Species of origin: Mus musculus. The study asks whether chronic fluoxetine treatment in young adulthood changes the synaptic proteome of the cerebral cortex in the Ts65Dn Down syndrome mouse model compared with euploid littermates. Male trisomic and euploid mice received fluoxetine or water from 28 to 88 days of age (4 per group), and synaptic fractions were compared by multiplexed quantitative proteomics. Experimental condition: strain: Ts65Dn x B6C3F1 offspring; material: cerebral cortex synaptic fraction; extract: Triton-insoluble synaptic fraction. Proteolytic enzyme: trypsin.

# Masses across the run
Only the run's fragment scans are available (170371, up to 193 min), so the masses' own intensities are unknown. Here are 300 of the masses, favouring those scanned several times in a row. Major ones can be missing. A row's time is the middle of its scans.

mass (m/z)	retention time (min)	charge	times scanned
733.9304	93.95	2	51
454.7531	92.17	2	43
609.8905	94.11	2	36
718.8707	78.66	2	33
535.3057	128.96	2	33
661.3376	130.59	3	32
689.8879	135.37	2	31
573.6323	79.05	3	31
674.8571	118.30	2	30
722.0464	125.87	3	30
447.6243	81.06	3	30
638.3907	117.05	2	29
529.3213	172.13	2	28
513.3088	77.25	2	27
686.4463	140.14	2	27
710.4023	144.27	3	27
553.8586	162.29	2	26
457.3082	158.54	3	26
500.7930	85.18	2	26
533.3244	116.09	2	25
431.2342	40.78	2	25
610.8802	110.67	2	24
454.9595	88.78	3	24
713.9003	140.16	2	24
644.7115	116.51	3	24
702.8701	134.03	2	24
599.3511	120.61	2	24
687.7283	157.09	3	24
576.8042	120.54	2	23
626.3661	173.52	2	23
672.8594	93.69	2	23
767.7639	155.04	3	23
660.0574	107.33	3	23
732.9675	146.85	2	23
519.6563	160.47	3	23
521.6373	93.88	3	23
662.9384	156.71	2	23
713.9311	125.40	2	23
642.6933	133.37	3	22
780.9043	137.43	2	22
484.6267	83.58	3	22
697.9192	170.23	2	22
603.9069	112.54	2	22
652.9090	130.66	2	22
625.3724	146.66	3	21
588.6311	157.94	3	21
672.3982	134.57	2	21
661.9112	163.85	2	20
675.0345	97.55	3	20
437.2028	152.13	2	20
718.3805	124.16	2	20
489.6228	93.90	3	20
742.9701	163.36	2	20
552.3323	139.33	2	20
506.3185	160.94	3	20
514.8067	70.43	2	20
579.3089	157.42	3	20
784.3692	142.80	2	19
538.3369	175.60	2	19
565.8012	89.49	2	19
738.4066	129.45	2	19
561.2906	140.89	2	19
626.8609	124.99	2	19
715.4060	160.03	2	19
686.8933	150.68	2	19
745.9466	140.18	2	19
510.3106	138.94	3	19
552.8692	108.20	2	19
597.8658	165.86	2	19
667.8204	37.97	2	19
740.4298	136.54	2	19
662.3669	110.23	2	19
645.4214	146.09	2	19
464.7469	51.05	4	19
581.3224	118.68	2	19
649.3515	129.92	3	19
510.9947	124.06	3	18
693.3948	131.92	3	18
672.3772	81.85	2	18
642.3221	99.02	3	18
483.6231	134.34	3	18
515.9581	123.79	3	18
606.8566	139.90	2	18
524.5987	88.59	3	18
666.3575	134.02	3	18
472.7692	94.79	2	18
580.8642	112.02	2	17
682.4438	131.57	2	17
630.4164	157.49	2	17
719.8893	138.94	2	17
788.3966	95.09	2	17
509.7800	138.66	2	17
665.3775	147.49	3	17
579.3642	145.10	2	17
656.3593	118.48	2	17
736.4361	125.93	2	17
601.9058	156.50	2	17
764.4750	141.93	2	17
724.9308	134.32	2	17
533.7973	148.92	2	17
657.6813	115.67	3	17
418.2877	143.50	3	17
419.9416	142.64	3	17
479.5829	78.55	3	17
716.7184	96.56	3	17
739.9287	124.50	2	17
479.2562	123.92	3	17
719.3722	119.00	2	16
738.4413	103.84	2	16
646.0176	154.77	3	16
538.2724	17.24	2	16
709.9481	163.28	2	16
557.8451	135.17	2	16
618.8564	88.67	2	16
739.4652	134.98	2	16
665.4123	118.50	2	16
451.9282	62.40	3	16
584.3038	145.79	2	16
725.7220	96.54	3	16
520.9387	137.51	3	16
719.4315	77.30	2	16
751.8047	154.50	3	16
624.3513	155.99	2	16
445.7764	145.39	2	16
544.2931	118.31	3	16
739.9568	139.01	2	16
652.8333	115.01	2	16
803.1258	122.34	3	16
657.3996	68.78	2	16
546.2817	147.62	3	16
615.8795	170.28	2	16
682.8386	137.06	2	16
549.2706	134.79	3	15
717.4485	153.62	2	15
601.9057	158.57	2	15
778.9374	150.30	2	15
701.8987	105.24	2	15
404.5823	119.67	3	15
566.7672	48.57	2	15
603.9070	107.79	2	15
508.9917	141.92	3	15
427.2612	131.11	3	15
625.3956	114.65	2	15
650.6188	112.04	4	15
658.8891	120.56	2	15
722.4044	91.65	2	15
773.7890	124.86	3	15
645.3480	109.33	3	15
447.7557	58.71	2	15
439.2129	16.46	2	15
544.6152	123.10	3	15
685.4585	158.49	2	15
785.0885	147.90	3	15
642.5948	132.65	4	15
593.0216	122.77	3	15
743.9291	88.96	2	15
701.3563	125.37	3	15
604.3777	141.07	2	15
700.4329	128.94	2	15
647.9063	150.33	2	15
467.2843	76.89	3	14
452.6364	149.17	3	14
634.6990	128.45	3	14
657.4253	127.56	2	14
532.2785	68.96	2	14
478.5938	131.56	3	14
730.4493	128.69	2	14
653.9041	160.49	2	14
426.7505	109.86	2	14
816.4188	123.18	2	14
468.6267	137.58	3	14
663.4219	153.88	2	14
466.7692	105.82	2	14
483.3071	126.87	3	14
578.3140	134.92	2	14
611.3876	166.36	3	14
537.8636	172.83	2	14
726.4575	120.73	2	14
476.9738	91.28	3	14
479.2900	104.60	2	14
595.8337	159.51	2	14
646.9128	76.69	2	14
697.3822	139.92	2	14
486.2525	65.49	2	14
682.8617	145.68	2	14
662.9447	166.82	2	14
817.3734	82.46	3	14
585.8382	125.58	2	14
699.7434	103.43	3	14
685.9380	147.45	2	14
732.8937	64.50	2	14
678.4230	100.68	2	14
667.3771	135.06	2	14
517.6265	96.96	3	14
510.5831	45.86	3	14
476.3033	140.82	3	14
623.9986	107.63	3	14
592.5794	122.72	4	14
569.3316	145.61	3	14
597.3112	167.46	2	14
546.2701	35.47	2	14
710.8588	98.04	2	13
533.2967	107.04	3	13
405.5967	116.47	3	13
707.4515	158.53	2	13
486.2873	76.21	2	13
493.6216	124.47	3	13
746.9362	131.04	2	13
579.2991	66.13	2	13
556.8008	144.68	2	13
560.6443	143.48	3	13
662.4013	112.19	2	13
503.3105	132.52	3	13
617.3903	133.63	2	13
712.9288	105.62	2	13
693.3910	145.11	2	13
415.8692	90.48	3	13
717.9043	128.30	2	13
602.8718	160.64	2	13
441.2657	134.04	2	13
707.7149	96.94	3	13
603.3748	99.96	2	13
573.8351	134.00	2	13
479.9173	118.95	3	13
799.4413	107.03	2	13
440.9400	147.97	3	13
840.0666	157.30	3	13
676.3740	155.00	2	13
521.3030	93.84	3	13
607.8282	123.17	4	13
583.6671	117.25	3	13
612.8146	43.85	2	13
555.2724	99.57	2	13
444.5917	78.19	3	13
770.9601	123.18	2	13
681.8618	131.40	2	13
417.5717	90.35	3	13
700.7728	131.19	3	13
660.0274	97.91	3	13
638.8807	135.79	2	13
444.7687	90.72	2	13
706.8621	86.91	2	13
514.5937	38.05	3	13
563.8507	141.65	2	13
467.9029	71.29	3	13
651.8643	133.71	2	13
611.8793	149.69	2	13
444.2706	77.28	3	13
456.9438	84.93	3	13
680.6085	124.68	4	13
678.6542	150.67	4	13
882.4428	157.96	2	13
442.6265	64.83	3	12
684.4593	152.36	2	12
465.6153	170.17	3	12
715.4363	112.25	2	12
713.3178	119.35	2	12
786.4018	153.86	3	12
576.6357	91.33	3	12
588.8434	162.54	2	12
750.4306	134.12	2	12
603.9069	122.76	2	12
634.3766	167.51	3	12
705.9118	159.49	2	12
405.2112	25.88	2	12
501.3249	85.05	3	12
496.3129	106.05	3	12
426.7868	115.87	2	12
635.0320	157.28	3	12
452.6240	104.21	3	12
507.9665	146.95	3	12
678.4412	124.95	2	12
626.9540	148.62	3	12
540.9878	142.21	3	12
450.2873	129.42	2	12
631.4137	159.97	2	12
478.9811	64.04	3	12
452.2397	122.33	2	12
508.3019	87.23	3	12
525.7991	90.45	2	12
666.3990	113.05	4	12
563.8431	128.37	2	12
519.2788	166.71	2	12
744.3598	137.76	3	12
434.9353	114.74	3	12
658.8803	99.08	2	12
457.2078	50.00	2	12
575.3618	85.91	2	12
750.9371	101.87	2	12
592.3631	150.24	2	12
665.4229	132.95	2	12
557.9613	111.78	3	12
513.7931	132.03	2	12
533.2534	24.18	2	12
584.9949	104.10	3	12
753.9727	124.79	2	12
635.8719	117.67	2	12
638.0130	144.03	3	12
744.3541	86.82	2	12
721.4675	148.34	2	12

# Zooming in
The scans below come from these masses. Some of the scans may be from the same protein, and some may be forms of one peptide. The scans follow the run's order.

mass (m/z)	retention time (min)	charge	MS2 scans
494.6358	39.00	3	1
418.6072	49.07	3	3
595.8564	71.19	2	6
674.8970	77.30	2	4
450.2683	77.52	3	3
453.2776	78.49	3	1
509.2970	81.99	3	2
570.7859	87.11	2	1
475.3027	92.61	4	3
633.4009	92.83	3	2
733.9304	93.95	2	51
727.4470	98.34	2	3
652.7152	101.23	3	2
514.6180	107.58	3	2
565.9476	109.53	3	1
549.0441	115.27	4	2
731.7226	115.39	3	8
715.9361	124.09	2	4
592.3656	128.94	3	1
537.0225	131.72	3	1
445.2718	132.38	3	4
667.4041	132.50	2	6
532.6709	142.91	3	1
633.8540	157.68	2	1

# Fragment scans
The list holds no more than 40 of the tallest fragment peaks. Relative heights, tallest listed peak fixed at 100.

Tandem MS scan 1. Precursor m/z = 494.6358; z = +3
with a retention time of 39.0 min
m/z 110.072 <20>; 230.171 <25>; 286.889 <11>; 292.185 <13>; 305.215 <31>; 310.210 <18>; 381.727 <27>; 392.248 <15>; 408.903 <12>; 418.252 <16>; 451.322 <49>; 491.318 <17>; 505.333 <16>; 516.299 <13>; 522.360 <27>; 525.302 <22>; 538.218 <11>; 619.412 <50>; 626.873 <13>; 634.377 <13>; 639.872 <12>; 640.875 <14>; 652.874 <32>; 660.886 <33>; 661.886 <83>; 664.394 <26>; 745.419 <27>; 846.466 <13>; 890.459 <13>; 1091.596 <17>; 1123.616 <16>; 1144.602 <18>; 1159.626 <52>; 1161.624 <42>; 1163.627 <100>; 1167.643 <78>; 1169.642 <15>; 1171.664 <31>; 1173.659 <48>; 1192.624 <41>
What each peak is: y1 +K[TMTpro] at 451.322; y2 +A at 522.360; y3 +P at 619.412; y3++ at 310.210; y5++ +DT at 418.252; b1 +[TMTpro]-S at 392.248; b2 +V at 491.318; b4++ +RD at 381.727; b7++ +TPA at 516.299; y2-NH3 at 505.333; b4-NH3 at 745.419; b5-NH3 at 846.466; whole tag at 305.215
Candidate sequences:
- [TMTpro]-SVRDTPAK[TMTpro] (confidence 0.99)
Protein: Nucleophosmin (Npm1, Q61937)

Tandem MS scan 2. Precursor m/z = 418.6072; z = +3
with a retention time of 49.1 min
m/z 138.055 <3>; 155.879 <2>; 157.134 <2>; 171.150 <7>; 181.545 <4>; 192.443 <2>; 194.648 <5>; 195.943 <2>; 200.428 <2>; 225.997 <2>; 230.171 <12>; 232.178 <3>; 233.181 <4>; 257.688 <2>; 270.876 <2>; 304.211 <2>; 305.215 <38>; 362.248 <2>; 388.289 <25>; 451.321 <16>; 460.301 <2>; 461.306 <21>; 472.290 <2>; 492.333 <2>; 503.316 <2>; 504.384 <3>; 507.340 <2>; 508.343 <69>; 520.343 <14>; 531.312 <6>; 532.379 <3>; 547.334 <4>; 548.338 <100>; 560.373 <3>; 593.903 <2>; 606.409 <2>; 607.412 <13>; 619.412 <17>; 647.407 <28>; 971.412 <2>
What each peak is: y1 +K[TMTpro] at 451.321; y2 +G at 508.343; y3 +V at 607.412; y3++ at 304.211; b4 at 647.407; a4 at 619.412; whole tag at 305.215
Candidate sequences:
- [TMTpro]-AASLVGK[TMTpro] (confidence 0.75)
Protein: Inosine triphosphate pyrophosphatase (Itpa, Q9D892), if the peptide is right

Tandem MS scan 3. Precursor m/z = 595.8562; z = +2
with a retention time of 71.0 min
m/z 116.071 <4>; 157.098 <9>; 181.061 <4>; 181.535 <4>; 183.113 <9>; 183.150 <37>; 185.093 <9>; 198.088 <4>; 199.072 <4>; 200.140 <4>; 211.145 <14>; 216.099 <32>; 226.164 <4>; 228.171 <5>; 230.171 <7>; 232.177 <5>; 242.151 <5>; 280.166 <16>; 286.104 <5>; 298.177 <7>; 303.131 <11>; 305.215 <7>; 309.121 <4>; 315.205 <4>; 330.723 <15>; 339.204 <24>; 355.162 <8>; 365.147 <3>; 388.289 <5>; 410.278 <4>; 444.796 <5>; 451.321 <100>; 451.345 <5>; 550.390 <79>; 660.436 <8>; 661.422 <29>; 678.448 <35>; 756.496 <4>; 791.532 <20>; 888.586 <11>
What each peak is: y1 +K[TMTpro] at 451.321; y2 +V at 550.390; y3 +Q at 678.448; y4 +L at 791.532; y5 +P at 888.586; y5++ at 444.796; b2 +TN at 216.099; b3 +S at 303.131; y3-H2O at 660.436; y3-NH3 at 661.422; b2-H2O at 198.088; b2-NH3 at 199.072; b3-NH3 at 286.104; int SP-CO at 157.098; int PL-CO at 183.150; int SP at 185.093; int PL at 211.145; int LQ at 242.151; int SPL-H2O at 280.166; int SPL at 298.177; int PLQ at 339.204; whole tag at 305.215
Candidate sequences:
- TNSPLQVK[TMTpro] (confidence 0.99)
Protein: Contactin-associated protein-like 2 (Cntnap2, Q9CPW0)

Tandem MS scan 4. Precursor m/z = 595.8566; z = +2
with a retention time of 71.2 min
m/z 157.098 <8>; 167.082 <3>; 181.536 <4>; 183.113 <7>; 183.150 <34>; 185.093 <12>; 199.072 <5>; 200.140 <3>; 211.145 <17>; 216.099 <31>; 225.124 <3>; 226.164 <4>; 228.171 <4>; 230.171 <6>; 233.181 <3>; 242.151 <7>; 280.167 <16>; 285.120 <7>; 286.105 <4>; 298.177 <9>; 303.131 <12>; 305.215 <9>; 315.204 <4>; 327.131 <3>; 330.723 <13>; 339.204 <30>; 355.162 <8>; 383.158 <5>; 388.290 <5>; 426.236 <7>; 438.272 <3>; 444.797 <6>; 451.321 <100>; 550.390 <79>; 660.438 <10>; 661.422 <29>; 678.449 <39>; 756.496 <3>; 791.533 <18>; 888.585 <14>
Same precursor as scan 3 and at about the same time. Recurring here: scan 3's b2, b3, y1, y2, y3, y4, y5 and y5++.
What each peak is: y1 +K[TMTpro] at 451.321; y2 +V at 550.390; y3 +Q at 678.449; y4 +L at 791.533; y5 +P at 888.585; y5++ at 444.797; b2 +TN at 216.099; b3 +S at 303.131; y3-H2O at 660.438; y3-NH3 at 661.422; b2-NH3 at 199.072; b3-H2O at 285.120; b3-NH3 at 286.105; b4-NH3 at 383.158; int SP-CO at 157.098; int SP-H2O at 167.082; int PL-CO at 183.150; int SP at 185.093; int PL at 211.145; int LQ at 242.151; int SPL-H2O at 280.167; int SPL at 298.177; int PLQ at 339.204; int SPLQ at 426.236; int PLQV at 438.272; whole tag at 305.215
Candidate sequences:
- TNSPLQVK[TMTpro] (confidence 0.99)
Protein: Contactin-associated protein-like 2 (Cntnap2, Q9CPW0)

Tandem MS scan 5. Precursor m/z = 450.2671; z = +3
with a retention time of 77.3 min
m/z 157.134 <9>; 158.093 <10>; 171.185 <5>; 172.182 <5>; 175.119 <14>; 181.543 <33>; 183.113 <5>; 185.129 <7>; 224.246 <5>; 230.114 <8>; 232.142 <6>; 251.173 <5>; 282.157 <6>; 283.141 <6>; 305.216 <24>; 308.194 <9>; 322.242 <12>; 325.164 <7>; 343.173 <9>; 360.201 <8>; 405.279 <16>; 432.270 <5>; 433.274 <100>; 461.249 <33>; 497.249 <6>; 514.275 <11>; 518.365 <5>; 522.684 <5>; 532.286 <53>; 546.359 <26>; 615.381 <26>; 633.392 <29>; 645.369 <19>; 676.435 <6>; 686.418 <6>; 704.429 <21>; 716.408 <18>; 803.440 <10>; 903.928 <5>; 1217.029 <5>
What each peak is: y1 +R at 175.119; y2 +G at 232.142; y3 +Q at 360.201; y4 +T at 461.249; y5 +A at 532.286; y6 +I at 645.369; y7 +A at 716.408; y8 +S at 803.440; b1 +[TMTpro]-Q at 433.274; b2 +I at 546.359; b3 +S at 633.392; b4 +A at 704.429; y1-NH3 at 158.093; y3-NH3 at 343.173; y5-H2O at 514.275; b3-H2O at 615.381; b4-H2O at 686.418; a1 at 405.279; a2 at 518.365; a4 at 676.435; int AI-CO at 157.134; int AI at 185.129; int TQ at 230.114; whole tag at 305.216
Candidate sequences:
- [TMTpro]-QISAIATQGR (confidence 0.99)
Protein: Contactin-associated protein-like 2 (Cntnap2, Q9CPW0)

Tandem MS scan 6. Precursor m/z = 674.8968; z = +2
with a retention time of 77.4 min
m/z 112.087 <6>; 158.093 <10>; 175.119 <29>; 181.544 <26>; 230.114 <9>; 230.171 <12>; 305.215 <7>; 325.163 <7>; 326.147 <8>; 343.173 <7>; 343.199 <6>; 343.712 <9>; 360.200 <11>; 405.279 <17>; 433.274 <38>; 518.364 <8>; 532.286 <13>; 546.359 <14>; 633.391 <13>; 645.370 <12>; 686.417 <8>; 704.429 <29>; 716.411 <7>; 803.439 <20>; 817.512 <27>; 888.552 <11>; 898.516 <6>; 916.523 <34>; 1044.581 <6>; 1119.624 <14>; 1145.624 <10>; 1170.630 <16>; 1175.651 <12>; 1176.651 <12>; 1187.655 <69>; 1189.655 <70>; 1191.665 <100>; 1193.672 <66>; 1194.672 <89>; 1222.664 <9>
Same neutral mass as scan 5, at another charge and at about the same time. Shared peaks include that scan's b3, b4, y1, y3, y5, y6, y7 and y8.
What each peak is: y1 +R at 175.119; y3 +QG at 360.200; y5 +AT at 532.286; y6 +I at 645.370; y7 +A at 716.411; y8 +S at 803.439; y9 +I at 916.523; b1 +[TMTpro]-Q at 433.274; b2 +I at 546.359; b3 +S at 633.391; b4 +A at 704.429; b5 +I at 817.512; b6 +A at 888.552; y1-NH3 at 158.093; y3-NH3 at 343.173; y9-H2O at 898.516; b4-H2O at 686.417; a1 at 405.279; a2 at 518.364; int SAIA at 343.199; immonium R-NH3 at 112.087; whole tag at 305.215
Candidate sequences:
- [TMTpro]-QISAIATQGR (confidence 0.99)
Protein: Contactin-associated protein-like 2 (Cntnap2, Q9CPW0)

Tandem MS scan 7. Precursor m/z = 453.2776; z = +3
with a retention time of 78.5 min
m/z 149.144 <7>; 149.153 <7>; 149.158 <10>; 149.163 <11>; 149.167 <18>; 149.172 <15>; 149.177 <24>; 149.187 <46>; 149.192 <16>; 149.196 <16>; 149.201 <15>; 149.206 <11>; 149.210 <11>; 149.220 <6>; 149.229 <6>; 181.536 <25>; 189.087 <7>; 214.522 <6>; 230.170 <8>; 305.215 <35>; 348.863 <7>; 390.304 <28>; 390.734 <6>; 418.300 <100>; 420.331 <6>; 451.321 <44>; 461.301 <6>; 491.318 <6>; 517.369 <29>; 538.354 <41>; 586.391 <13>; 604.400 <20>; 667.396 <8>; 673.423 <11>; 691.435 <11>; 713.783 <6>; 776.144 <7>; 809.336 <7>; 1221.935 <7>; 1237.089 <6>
What each peak is: y1 +K[TMTpro] at 451.321; y2 +S at 538.354; y3 +E at 667.396; b1 +[TMTpro]-L at 418.300; b2 +V at 517.369; b3 +S at 604.400; b4 +S at 691.435; b3-H2O at 586.391; b4-H2O at 673.423; a1 at 390.304; whole tag at 305.215
Candidate sequences:
- [TMTpro]-LVSSESK[TMTpro] (confidence 0.99)
Protein: Wolframin (Wfs1, P56695)

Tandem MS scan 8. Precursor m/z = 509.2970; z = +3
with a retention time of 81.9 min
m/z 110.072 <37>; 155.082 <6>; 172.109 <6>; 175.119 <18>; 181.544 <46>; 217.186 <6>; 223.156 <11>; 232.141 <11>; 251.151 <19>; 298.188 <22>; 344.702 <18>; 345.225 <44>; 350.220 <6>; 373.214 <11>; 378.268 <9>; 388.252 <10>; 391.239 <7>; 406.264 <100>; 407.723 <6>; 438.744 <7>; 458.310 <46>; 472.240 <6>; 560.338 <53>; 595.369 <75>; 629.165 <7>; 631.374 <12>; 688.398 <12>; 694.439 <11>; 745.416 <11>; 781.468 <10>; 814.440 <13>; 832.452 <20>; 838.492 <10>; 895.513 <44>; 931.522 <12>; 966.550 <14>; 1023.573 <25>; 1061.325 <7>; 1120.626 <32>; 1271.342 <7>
What each peak is: y1 +R at 175.119; y2 +G at 232.141; y3 +L at 345.225; y4 +L at 458.310; y5 +H at 595.369; y5++ at 298.188; y6 +V at 694.439; y7 +S at 781.468; y7++ at 391.239; y8 +G at 838.492; y9 +G at 895.513; y10 +A at 966.550; y11 +G at 1023.573; y12 +P at 1120.626; b1 +[TMTpro]-T at 406.264; b3 +PG at 560.338; b4 +A at 631.374; b5 +G at 688.398; b6 +G at 745.416; b7 +S at 832.452; b8 +V at 931.522; b7-H2O at 814.440; a1 at 378.268; int PG at 155.082; int HL-CO at 223.156; int HL at 251.151; int VHL at 350.220; immonium H at 110.072
Candidate sequences:
- [TMTpro]-TPGAGGSVHLLGR (confidence 0.99)
Protein: Formin-2 (Fmn2, Q9JL04)

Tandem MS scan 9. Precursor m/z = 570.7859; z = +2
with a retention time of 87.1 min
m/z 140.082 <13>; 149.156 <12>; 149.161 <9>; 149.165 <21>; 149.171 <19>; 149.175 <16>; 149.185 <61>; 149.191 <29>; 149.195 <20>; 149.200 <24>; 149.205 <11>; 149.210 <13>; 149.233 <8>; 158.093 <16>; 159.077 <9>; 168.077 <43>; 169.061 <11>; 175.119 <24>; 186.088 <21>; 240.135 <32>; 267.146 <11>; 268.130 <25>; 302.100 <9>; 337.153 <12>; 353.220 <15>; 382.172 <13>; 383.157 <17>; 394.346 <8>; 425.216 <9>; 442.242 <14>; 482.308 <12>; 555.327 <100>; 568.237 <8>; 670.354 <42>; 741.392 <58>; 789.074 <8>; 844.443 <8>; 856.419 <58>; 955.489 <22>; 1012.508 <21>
What each peak is: no assignments
Candidate sequences: no peptide assigned

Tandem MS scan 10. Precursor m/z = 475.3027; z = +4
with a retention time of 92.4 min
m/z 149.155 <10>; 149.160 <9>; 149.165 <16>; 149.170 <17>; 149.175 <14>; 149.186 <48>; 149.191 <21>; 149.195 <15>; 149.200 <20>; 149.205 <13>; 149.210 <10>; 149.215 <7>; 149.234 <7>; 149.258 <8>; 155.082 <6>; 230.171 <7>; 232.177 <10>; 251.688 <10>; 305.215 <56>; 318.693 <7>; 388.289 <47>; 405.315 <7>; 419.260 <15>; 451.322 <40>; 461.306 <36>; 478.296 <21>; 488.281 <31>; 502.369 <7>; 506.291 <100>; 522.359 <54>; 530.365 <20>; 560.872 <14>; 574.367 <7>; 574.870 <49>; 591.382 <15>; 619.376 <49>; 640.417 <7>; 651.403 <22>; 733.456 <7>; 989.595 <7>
What each peak is: y1 +K[TMTpro] at 451.322; y2 +A at 522.359; y3 +E at 651.403; y6++ +PK[TMTpro]V at 640.417; b2 +[TMTpro]-GG at 419.260; b3 +S at 506.291; b4 +L at 619.376; b6++ +PK[TMTpro] at 574.870; b3-H2O at 488.281; a3 at 478.296; a4 at 591.382; int PK[TMTpro]-CO at 502.369; int PK[TMTpro] at 530.365; whole tag at 305.215
Candidate sequences:
- [TMTpro]-GGSLPK[TMTpro]VEAK[TMTpro] (confidence 0.99)
Protein: Nucleophosmin (Npm1, Q61937)

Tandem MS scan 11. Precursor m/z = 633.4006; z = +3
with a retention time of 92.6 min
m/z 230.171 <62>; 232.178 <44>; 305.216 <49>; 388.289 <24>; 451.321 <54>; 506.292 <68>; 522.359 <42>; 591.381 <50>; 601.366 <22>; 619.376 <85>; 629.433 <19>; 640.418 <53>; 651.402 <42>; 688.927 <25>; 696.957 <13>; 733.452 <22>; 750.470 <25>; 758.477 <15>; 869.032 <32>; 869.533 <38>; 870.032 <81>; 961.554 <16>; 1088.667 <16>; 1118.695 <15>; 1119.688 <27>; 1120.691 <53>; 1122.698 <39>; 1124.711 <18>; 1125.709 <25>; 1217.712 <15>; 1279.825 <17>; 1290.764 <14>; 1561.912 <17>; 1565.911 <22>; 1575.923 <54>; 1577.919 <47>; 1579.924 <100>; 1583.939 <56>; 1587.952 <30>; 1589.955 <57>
Same neutral mass as scan 10, in a different charge state and at about the same time. Shared peaks include that scan's b3, b4, y1, y2, y3 and y6++.
What each peak is: y1 +K[TMTpro] at 451.321; y2 +A at 522.359; y3 +E at 651.402; y4 +V at 750.470; y6 +PK[TMTpro] at 1279.825; y6++ at 640.418; y7++ +L at 696.957; b3 +[TMTpro]-GGS at 506.292; b4 +L at 619.376; b8++ at 688.927; b4-H2O at 601.366; a4 at 591.381; int PK[TMTpro]V at 629.433; int PK[TMTpro]VE at 758.477; whole tag at 305.216
Candidate sequences:
- [TMTpro]-GGSLPK[TMTpro]VEAK[TMTpro] (confidence 0.99)
Protein: Nucleophosmin (Npm1, Q61937)

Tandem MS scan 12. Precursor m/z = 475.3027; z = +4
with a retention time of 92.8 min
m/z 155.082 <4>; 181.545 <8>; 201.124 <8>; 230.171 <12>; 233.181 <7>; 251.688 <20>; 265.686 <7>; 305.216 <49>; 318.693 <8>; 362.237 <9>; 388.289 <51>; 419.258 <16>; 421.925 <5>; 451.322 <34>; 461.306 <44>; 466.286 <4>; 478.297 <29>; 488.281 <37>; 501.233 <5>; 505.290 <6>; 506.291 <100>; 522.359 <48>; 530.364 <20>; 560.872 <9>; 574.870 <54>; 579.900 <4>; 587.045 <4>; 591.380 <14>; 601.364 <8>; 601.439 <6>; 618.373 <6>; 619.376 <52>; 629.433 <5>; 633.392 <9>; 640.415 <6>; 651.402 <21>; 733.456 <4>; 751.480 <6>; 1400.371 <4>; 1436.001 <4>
Same precursor as scan 10 and at about the same time. Shared peaks include scan 10's b2, b3, b4, b6++, y1, y2, y3 and y6++.
What each peak is: y1 +K[TMTpro] at 451.322; y2 +A at 522.359; y3 +E at 651.402; y6++ +PK[TMTpro]V at 640.415; b1 +[TMTpro]-G at 362.237; b2 +G at 419.258; b3 +S at 506.291; b4 +L at 619.376; b6++ +PK[TMTpro] at 574.870; y3-H2O at 633.392; b3-H2O at 488.281; b4-H2O at 601.364; a3 at 478.297; a4 at 591.380; int SL at 201.124; int PK[TMTpro] at 530.364; int PK[TMTpro]V at 629.433; whole tag at 305.216
Candidate sequences:
- [TMTpro]-GGSLPK[TMTpro]VEAK[TMTpro] (confidence 0.99)
Protein: Nucleophosmin (Npm1, Q61937)

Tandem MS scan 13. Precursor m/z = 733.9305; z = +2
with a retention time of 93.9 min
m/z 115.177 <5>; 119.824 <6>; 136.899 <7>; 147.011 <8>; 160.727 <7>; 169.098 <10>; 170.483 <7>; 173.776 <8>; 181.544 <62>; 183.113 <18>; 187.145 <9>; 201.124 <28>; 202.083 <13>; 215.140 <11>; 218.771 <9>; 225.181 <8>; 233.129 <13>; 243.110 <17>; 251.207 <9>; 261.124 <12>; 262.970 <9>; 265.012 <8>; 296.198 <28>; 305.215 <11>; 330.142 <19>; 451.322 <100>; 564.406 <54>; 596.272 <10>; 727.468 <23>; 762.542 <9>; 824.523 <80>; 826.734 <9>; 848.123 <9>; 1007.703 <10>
What each peak is: no assignments
Candidate sequences: no confident match

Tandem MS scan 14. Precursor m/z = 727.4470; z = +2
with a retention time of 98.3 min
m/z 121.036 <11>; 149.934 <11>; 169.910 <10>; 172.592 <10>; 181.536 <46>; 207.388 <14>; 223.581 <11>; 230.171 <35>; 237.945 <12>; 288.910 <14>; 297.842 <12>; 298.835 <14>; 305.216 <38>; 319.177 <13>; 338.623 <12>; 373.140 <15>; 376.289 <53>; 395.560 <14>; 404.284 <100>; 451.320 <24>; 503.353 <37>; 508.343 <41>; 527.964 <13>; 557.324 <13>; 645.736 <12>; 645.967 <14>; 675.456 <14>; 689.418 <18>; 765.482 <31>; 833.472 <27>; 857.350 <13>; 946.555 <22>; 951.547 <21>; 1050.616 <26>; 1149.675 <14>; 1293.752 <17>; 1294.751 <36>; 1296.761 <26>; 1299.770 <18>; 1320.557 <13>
What each peak is: y1 +K[TMTpro] at 451.320; y5 at 765.482; y7 +EG at 951.547; y8 +V at 1050.616; b1 +[TMTpro]-V at 404.284; b2 +V at 503.353; b4 +EG at 689.418; b6 +GS at 833.472; a1 at 376.289; whole tag at 305.216
Candidate sequences:
- [TMTpro]-VVEGGSGLK[TMTpro] (confidence 0.70)
- [TMTpro]-VVEGGSLGK[TMTpro] (confidence 0.25)
These differ by one swap of neighbours.
Protein: Transmembrane protein 64 (Tmem64, Q3U145), if the peptide is right

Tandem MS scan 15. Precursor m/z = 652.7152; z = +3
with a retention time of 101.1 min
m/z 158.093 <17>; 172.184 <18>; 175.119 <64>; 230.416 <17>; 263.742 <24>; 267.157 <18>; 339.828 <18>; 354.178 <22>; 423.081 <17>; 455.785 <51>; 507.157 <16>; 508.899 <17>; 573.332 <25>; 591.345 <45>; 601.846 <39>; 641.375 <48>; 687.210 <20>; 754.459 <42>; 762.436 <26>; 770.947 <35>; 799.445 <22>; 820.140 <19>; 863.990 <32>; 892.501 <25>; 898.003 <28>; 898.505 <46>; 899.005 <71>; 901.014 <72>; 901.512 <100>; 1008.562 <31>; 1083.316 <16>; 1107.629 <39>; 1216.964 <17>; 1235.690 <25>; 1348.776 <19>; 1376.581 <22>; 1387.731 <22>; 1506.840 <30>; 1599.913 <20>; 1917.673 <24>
What each peak is: y1 +R at 175.119; y5 at 641.375; y6 +L at 754.459; y7++ +R at 455.785; y13++ at 762.436; b3 +[TMTpro]-QAS at 591.345; b8++ at 601.846; b11++ +LPQ at 770.947; y1-NH3 at 158.093; y8-NH3 at 1008.562; y9-NH3 at 1107.629; y10-NH3 at 1235.690; y11-NH3 at 1348.776; y13-NH3 at 1506.840; b3-H2O at 573.332; int PQQ at 354.178
Candidate sequences:
- [TMTpro]-QASLQVDRLPQQIR (confidence 0.99)
Protein: Contactin-associated protein-like 2 (Cntnap2, Q9CPW0)

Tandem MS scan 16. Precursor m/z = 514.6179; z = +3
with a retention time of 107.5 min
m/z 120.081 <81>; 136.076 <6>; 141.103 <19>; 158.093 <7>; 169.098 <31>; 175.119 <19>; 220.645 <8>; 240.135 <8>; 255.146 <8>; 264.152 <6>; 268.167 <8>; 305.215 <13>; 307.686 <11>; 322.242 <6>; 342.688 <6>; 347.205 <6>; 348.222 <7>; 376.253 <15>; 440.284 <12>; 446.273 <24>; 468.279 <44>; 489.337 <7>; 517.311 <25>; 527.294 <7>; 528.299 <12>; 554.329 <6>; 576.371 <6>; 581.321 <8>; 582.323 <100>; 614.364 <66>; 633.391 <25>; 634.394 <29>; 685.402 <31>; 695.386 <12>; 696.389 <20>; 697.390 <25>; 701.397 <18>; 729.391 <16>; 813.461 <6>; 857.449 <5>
What each peak is: y1 +R at 175.119; y3 +TA at 347.205; y4 +V at 446.273; y5 +A at 517.311; y6 +P at 614.364; y6++ at 307.686; y7 +A at 685.402; y8 +Q at 813.461; b1 +[TMTpro]-Y at 468.279; b2 +N at 582.323; b3 +F at 729.391; b4 +Q at 857.449; y1-NH3 at 158.093; a1 at 440.284; a2 at 554.329; a3 at 701.397; int AP-CO at 141.103; int AP at 169.098; int APA at 240.135; int PAV at 268.167; immonium F at 120.081; immonium Y at 136.076; whole tag at 305.215
Candidate sequences:
- [TMTpro]-YNFQAPAVTAR (confidence 0.99)
Protein: Contactin-associated protein-like 2 (Cntnap2, Q9CPW0)
Likely also present: [TMTpro]-AISGPLPAPASPR, charge 3, m/z 513.31; its peaks: b2 at 489.337; y5 at 527.294; b3 at 576.371; b4 at 633.391; y7 at 695.386

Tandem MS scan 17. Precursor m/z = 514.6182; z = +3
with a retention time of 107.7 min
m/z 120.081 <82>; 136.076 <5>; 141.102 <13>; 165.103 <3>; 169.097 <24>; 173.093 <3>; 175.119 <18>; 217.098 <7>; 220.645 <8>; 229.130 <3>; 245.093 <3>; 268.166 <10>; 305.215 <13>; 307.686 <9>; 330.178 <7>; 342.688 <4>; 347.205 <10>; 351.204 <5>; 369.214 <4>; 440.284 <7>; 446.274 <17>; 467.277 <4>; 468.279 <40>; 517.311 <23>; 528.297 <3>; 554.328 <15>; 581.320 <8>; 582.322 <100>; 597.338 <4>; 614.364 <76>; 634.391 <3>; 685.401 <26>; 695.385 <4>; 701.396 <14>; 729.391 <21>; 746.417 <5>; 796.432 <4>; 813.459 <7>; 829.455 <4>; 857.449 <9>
The same precursor as scan 16 and at about the same time. Recurring here: scan 16's y1, y3, y4, y5, y6, y6++, y7 and y8.
What each peak is: y1 +R at 175.119; y3 +TA at 347.205; y4 +V at 446.274; y5 +A at 517.311; y6 +P at 614.364; y6++ at 307.686; y7 +A at 685.401; y8 +Q at 813.459; b1 +[TMTpro]-Y at 468.279; b2 +N at 582.322; b3 +F at 729.391; b4 +Q at 857.449; y2-NH3 at 229.130; y3-NH3 at 330.178; y3-H2O++ at 165.103; y6-NH3 at 597.338; y8-NH3 at 796.432; a1 at 440.284; a2 at 554.328; a3 at 701.396; a4 at 829.455; int AP-CO at 141.102; int AP at 169.097; int TA at 173.093; int PAV at 268.166; int PAVT at 369.214; immonium F at 120.081; immonium Y at 136.076; whole tag at 305.215
Candidate sequences:
- [TMTpro]-YNFQAPAVTAR (confidence 0.99)
Protein: Contactin-associated protein-like 2 (Cntnap2, Q9CPW0)

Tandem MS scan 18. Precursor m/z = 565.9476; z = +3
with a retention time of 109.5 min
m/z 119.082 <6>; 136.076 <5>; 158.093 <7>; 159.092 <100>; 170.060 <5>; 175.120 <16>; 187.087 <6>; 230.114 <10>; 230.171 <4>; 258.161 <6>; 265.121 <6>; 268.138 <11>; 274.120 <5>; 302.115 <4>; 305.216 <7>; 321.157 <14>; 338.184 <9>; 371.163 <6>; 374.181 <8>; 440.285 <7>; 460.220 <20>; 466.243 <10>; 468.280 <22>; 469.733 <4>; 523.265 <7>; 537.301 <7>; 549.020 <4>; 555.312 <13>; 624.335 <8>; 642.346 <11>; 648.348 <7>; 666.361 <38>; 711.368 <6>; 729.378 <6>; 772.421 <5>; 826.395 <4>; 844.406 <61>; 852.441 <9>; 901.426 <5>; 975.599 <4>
What each peak is: y1 +R at 175.120; y2 +Y at 338.184; y3 +Q at 466.243; y5 +VT at 666.361; y6 +W at 852.441; b1 +[TMTpro]-Y at 468.280; b2 +S at 555.312; b3 +S at 642.346; b4 +S at 729.378; b5 +D at 844.406; y1-NH3 at 158.093; y2-NH3 at 321.157; y5-H2O at 648.348; b2-H2O at 537.301; b3-H2O at 624.335; b4-H2O at 711.368; b5-H2O at 826.395; a1 at 440.285; int TQ at 230.114; int DW-CO at 274.120; int DW at 302.115; immonium Y at 136.076; immonium W at 159.092; whole tag at 305.216
Candidate sequences:
- [TMTpro]-YSSSDWVTQYR (confidence 0.99)
Protein: Contactin-associated protein-like 2 (Cntnap2, Q9CPW0)

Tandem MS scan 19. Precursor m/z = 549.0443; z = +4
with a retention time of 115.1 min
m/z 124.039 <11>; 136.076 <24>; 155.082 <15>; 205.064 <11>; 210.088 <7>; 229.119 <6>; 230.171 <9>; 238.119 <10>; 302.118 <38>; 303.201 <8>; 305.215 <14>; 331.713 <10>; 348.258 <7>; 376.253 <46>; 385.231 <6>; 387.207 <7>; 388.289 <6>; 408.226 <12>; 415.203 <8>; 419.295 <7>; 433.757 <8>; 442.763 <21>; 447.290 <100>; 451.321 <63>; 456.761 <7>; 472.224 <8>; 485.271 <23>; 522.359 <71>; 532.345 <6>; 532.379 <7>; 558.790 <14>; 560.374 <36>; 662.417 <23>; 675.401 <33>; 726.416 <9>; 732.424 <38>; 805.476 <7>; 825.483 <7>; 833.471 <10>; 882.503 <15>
What each peak is: y1 +K[TMTpro] at 451.321; y2 +A at 522.359; y4 +GM[Oxidation] at 726.416; b1 +[TMTpro]-A at 376.253; b2 +A at 447.290; b3 +L at 560.374; b4 +D at 675.401; b5 +G at 732.424; b6 +T at 833.471; y4-CH4SO at 662.417; y5-CH4SO at 825.483; y6-CH4SO at 882.503; a1 at 348.258; a2 at 419.295; a3 at 532.379; a6 at 805.476; int PG at 155.082; int GM[Oxidation] at 205.064; int LD at 229.119; int PGM[Oxidation] at 302.118; int PGM[Oxidation]I at 415.203; int PGM[Oxidation]IG at 472.224; immonium Y at 136.076; whole tag at 305.215
Candidate sequences:
- [TMTpro]-AALDGTPGM[Oxidation]IGYGM[Oxidation]AK[TMTpro] (confidence 0.98)
Protein: Dihydropteridine reductase (Qdpr, Q8BVI4)

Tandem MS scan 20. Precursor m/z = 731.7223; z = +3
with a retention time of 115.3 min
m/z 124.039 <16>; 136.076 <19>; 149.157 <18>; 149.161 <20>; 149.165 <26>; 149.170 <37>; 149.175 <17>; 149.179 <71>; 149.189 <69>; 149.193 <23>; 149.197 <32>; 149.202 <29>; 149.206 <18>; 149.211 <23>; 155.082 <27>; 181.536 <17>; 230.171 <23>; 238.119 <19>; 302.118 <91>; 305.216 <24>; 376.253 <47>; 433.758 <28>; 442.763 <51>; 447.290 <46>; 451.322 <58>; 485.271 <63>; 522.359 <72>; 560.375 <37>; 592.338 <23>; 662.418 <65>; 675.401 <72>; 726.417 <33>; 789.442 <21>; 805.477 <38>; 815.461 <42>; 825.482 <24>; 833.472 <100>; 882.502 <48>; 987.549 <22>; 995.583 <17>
The same neutral mass as scan 19, at another charge and at about the same time. The peaks in common include that scan's b1, b2, b3, b4, b6, y1, y2 and y4.
What each peak is: y1 +K[TMTpro] at 451.322; y2 +A at 522.359; y4 +GM[Oxidation] at 726.417; b1 +[TMTpro]-A at 376.253; b2 +A at 447.290; b3 +L at 560.375; b4 +D at 675.401; b6 +GT at 833.472; b8 +PG at 987.549; y4-CH4SO at 662.418; y5-CH4SO at 825.482; y6-CH4SO at 882.502; y7-CH4SO at 995.583; b6-H2O at 815.461; a6 at 805.477; int PGM[Oxidation] at 302.118; immonium Y at 136.076; whole tag at 305.216
Candidate sequences:
- [TMTpro]-AALDGTPGM[Oxidation]IGYGM[Oxidation]AK[TMTpro] (confidence 0.99)
Protein: Dihydropteridine reductase (Qdpr, Q8BVI4)

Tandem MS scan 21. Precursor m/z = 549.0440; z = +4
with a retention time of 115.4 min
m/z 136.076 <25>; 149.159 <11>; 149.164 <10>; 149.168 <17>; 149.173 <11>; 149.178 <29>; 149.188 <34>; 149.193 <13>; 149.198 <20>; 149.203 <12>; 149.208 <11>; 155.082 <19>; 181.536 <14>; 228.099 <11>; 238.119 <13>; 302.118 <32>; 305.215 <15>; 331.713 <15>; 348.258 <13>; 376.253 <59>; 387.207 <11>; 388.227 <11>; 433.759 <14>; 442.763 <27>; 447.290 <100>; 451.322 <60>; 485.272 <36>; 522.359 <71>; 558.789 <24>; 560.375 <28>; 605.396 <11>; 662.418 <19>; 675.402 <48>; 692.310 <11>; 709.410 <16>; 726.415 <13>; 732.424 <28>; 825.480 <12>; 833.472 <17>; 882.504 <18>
Same precursor as scan 19 and at about the same time. The peaks in common include that scan's b2, b3, b4, b5, b6, y1, y2 and y4.
What each peak is: y1 +K[TMTpro] at 451.322; y2 +A at 522.359; y4 +GM[Oxidation] at 726.415; b1 +[TMTpro]-A at 376.253; b2 +A at 447.290; b3 +L at 560.375; b4 +D at 675.402; b5 +G at 732.424; b6 +T at 833.472; y3-CH4SO at 605.396; y4-CH4SO at 662.418; y5-CH4SO at 825.480; y6-CH4SO at 882.504; a1 at 348.258; int PG at 155.082; int PGM[Oxidation] at 302.118; immonium Y at 136.076; whole tag at 305.215
Candidate sequences:
- [TMTpro]-AALDGTPGM[Oxidation]IGYGM[Oxidation]AK[TMTpro] (confidence 0.98)
Protein: Dihydropteridine reductase (Qdpr, Q8BVI4)

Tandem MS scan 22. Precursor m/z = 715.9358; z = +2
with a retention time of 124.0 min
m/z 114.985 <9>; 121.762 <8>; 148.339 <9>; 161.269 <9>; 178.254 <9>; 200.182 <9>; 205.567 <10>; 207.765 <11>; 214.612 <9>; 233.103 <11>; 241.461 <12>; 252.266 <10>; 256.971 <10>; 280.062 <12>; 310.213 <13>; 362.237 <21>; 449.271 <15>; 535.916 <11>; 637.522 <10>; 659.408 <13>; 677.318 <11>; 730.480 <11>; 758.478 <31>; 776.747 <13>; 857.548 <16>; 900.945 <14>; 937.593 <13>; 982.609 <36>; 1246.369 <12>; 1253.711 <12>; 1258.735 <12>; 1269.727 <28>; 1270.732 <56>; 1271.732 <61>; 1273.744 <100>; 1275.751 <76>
What each peak is: y10 at 982.609; b1 +[TMTpro]-G at 362.237; b2 +S at 449.271; b4 +PL at 659.408
Candidate sequences:
- [TMTpro]-GSPLASVAVVAR (confidence 0.90)
Protein: N(6)-L-threonylcarbamoyladenine synthase (Osgep, A0A0R4J1Y3)

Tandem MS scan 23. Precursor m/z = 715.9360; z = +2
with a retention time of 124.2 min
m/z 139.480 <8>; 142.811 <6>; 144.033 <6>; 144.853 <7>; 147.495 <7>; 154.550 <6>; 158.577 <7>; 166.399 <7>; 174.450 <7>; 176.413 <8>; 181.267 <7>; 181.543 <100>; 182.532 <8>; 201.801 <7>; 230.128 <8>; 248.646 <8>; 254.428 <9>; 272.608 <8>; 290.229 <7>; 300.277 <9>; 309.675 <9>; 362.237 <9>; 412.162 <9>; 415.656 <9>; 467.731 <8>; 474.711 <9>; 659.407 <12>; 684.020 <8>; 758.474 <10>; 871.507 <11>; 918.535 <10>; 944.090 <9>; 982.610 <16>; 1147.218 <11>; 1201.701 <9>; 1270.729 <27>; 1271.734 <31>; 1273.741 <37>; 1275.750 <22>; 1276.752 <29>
Same precursor as scan 22 and at about the same time. Shared peaks include that scan's b1, b4 and y10.
What each peak is: y10 at 982.610; b1 +[TMTpro]-G at 362.237; b4 +SPL at 659.407
Candidate sequences:
- [TMTpro]-GSPLASVAVVAR (confidence 0.90)
Protein: N(6)-L-threonylcarbamoyladenine synthase (Osgep, A0A0R4J1Y3)

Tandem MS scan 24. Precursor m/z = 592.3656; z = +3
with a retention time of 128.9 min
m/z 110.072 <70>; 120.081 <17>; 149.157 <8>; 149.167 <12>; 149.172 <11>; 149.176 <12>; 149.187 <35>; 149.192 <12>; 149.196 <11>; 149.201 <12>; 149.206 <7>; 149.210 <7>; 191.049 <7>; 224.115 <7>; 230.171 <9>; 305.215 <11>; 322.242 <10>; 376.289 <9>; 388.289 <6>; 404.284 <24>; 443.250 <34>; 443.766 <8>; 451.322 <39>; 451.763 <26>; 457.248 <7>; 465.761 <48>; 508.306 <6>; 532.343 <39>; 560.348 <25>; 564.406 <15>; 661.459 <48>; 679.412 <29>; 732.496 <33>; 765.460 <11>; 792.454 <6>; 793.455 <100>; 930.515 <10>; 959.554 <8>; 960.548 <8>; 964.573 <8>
What each peak is: y1 +K[TMTpro] at 451.322; y2 +L at 564.406; y3 +P at 661.459; y4 +A at 732.496; b1 +[TMTpro]-V at 404.284; b2 +Q at 532.343; b3 +F at 679.412; b4 +N at 793.455; b5 +H at 930.515; b5++ at 465.761; b5-NH3++ at 457.248; a1 at 376.289; a4 at 765.460; immonium H at 110.072; immonium F at 120.081; whole tag at 305.215
Candidate sequences:
- [TMTpro]-VQFNHIAPLK[TMTpro] (confidence 0.99)
Protein: Contactin-associated protein-like 2 (Cntnap2, Q9CPW0)

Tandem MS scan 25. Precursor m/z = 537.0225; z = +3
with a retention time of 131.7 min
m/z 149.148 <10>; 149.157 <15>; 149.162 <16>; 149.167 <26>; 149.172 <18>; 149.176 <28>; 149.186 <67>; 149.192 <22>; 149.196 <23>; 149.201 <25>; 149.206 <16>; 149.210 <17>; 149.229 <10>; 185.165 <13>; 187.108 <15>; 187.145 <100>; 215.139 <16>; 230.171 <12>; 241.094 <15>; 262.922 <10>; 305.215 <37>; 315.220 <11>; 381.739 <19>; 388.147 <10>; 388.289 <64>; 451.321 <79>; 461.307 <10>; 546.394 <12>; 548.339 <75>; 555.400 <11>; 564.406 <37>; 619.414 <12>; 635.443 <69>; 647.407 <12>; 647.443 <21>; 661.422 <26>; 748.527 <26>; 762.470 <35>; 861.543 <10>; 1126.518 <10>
What each peak is: y1 +K[TMTpro] at 451.321; y2 +L at 564.406; y3 +A at 635.443; y4 +I at 748.527; b2 +TL at 215.139; b3 +K[TMTpro] at 647.443; b4 +D at 762.470; b4++ at 381.739; b5 +V at 861.543; y2-H2O at 546.394; b3-H2O++ at 315.220; a2 at 187.145; int K[TMTpro]DV at 647.407; int LK[TMTpro]D at 661.422; whole tag at 305.215
Candidate sequences:
- TLK[TMTpro]DVIALK[TMTpro] (confidence 0.99)
Protein: Contactin-associated protein-like 2 (Cntnap2, Q9CPW0)

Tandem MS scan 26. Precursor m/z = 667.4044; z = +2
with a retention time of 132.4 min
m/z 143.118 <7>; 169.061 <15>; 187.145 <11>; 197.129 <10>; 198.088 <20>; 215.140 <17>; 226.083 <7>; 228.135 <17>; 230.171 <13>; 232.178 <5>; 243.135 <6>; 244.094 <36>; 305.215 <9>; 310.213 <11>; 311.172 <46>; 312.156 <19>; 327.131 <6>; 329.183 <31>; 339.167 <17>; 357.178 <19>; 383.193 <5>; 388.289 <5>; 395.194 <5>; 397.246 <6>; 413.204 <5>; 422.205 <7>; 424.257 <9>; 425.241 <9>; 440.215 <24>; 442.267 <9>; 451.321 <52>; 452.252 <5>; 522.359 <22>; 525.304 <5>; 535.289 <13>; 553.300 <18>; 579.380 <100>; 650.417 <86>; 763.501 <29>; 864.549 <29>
What each peak is: y1 +K[TMTpro] at 451.321; y2 +A at 522.359; y3 +G at 579.380; y4 +A at 650.417; y5 +L at 763.501; y6 +T at 864.549; b3 +EGG at 244.094; b4 +L at 357.178; b2-H2O at 169.061; b3-H2O at 226.083; b4-H2O at 339.167; b5-H2O at 452.252; b6-H2O at 553.300; a4 at 329.183; int LT-CO at 187.145; int LT-H2O at 197.129; int LT at 215.140; int GGL at 228.135; whole tag at 305.215
Candidate sequences:
- EGGLLTLAGAK[TMTpro] (confidence 0.99)
Protein: Dihydropteridine reductase (Qdpr, Q8BVI4)

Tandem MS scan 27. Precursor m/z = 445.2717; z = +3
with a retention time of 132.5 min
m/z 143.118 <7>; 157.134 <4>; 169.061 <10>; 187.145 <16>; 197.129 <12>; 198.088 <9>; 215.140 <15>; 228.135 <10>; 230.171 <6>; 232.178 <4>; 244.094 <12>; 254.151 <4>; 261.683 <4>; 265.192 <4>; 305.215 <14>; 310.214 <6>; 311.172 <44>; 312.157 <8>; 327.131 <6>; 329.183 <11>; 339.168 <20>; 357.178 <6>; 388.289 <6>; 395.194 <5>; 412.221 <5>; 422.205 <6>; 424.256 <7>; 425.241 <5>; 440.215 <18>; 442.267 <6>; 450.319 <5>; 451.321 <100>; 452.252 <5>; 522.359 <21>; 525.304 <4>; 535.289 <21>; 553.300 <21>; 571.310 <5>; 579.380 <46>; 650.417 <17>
The same neutral mass as scan 26, in a different charge state and at about the same time. Recurring here: scan 26's b3, b4, y1, y2, y3 and y4.
What each peak is: y1 +K[TMTpro] at 451.321; y2 +A at 522.359; y2++ at 261.683; y3 +G at 579.380; y4 +A at 650.417; b3 +EGG at 244.094; b4 +L at 357.178; b6 +LT at 571.310; b2-H2O at 169.061; b4-H2O at 339.168; b5-H2O at 452.252; b6-H2O at 553.300; a4 at 329.183; int LT-CO at 187.145; int LT-H2O at 197.129; int LT at 215.140; int GGL at 228.135; whole tag at 305.215
Candidate sequences:
- EGGLLTLAGAK[TMTpro] (confidence 0.99)
Protein: Dihydropteridine reductase (Qdpr, Q8BVI4)

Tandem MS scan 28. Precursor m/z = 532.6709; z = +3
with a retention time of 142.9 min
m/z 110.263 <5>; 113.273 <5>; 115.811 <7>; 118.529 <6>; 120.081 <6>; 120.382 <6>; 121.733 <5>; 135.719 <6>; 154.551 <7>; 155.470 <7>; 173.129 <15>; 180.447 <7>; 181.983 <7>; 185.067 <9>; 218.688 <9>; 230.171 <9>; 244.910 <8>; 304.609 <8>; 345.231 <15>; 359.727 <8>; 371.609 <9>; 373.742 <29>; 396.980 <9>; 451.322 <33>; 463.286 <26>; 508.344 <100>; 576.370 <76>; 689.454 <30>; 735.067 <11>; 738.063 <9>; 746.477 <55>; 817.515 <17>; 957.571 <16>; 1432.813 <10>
What each peak is: y1 +K[TMTpro] at 451.322; y2 +G at 508.344; b2 +[TMTpro]-AS at 463.286; b3 +I at 576.370; b4 +L at 689.454; b5 +G at 746.477; b6 +A at 817.515; b8-H2O at 957.571
Candidate sequences:
- [TMTpro]-ASILGAASIGK[TMTpro] (confidence 0.99)
Protein: Phospholipase DDHD1 (Ddhd1, Q80YA3)

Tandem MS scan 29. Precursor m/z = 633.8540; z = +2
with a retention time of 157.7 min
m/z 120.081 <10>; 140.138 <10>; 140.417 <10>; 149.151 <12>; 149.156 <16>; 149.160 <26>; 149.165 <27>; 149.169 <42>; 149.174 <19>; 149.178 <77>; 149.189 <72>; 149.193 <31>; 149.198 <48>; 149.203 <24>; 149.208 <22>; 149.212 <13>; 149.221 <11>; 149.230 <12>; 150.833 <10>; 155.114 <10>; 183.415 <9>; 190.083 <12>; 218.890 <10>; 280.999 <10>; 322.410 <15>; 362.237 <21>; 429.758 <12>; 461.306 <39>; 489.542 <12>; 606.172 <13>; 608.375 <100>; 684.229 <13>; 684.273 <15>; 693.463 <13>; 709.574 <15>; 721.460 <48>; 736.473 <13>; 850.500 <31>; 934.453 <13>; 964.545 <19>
What each peak is: y2 +GN at 190.083; b1 +[TMTpro]-G at 362.237; b2 +V at 461.306; b3 +F at 608.375; b4 +L at 721.460; b5 +E at 850.500; b6 +N at 964.545; a4 at 693.463; immonium F at 120.081
Candidate sequences:
- [TMTpro]-GVFLENLGN (confidence 0.99)
Protein: Contactin-associated protein-like 2 (Cntnap2, Q9CPW0)

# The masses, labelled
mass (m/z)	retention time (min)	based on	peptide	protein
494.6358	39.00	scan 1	[TMTpro]-SVRDTPAK[TMTpro]	Npm1
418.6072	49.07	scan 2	[TMTpro]-AASLVGK[TMTpro] (uncertain)	Itpa, if the peptide is right
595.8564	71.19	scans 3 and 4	TNSPLQVK[TMTpro]	Cntnap2
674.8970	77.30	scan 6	[TMTpro]-QISAIATQGR	Cntnap2
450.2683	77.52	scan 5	[TMTpro]-QISAIATQGR	Cntnap2
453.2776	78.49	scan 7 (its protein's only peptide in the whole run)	[TMTpro]-LVSSESK[TMTpro]	Wfs1 (rests on one peptide)
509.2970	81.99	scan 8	[TMTpro]-TPGAGGSVHLLGR	Fmn2
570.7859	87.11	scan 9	no label	-
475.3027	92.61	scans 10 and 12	[TMTpro]-GGSLPK[TMTpro]VEAK[TMTpro]	Npm1
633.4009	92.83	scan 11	[TMTpro]-GGSLPK[TMTpro]VEAK[TMTpro]	Npm1
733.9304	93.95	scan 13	no label	-
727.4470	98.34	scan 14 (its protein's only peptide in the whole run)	[TMTpro]-VVEGGSGLK[TMTpro] (uncertain)	Tmem64, if the peptide is right (rests on one peptide)
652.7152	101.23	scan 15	[TMTpro]-QASLQVDRLPQQIR	Cntnap2
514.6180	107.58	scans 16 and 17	[TMTpro]-YNFQAPAVTAR	Cntnap2
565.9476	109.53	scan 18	[TMTpro]-YSSSDWVTQYR	Cntnap2
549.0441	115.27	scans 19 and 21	[TMTpro]-AALDGTPGM[Oxidation]IGYGM[Oxidation]AK[TMTpro]	Qdpr
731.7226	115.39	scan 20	[TMTpro]-AALDGTPGM[Oxidation]IGYGM[Oxidation]AK[TMTpro]	Qdpr
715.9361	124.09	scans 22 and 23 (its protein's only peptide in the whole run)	[TMTpro]-GSPLASVAVVAR	Osgep (rests on one peptide)
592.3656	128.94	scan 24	[TMTpro]-VQFNHIAPLK[TMTpro]	Cntnap2
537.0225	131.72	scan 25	TLK[TMTpro]DVIALK[TMTpro]	Cntnap2
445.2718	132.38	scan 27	EGGLLTLAGAK[TMTpro]	Qdpr
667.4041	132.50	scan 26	EGGLLTLAGAK[TMTpro]	Qdpr
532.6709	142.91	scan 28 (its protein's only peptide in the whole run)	[TMTpro]-ASILGAASIGK[TMTpro]	Ddhd1 (rests on one peptide)
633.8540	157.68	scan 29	[TMTpro]-GVFLENLGN	Cntnap2

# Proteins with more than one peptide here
- Scans 1, 10, 11 and 12: 2 peptides of Nucleophosmin (Npm1, Q61937). These scans cover residues 194-201 and 256-265 of its 292 residues.
- Scans 3, 4, 5, 6, 15, 16, 17, 18, 24, 25 and 29: 8 peptides of Contactin-associated protein-like 2 (Cntnap2, Q9CPW0). These scans cover residues 94-114, 207-215, 484-491, 834-842, 893-906, 1017-1027 and 1183-1192 of its 1332 residues.
- Scans 19, 20, 21, 26 and 27: 2 peptides of Dihydropteridine reductase (Qdpr, Q8BVI4). These scans cover residues 125-151 of its 241 residues.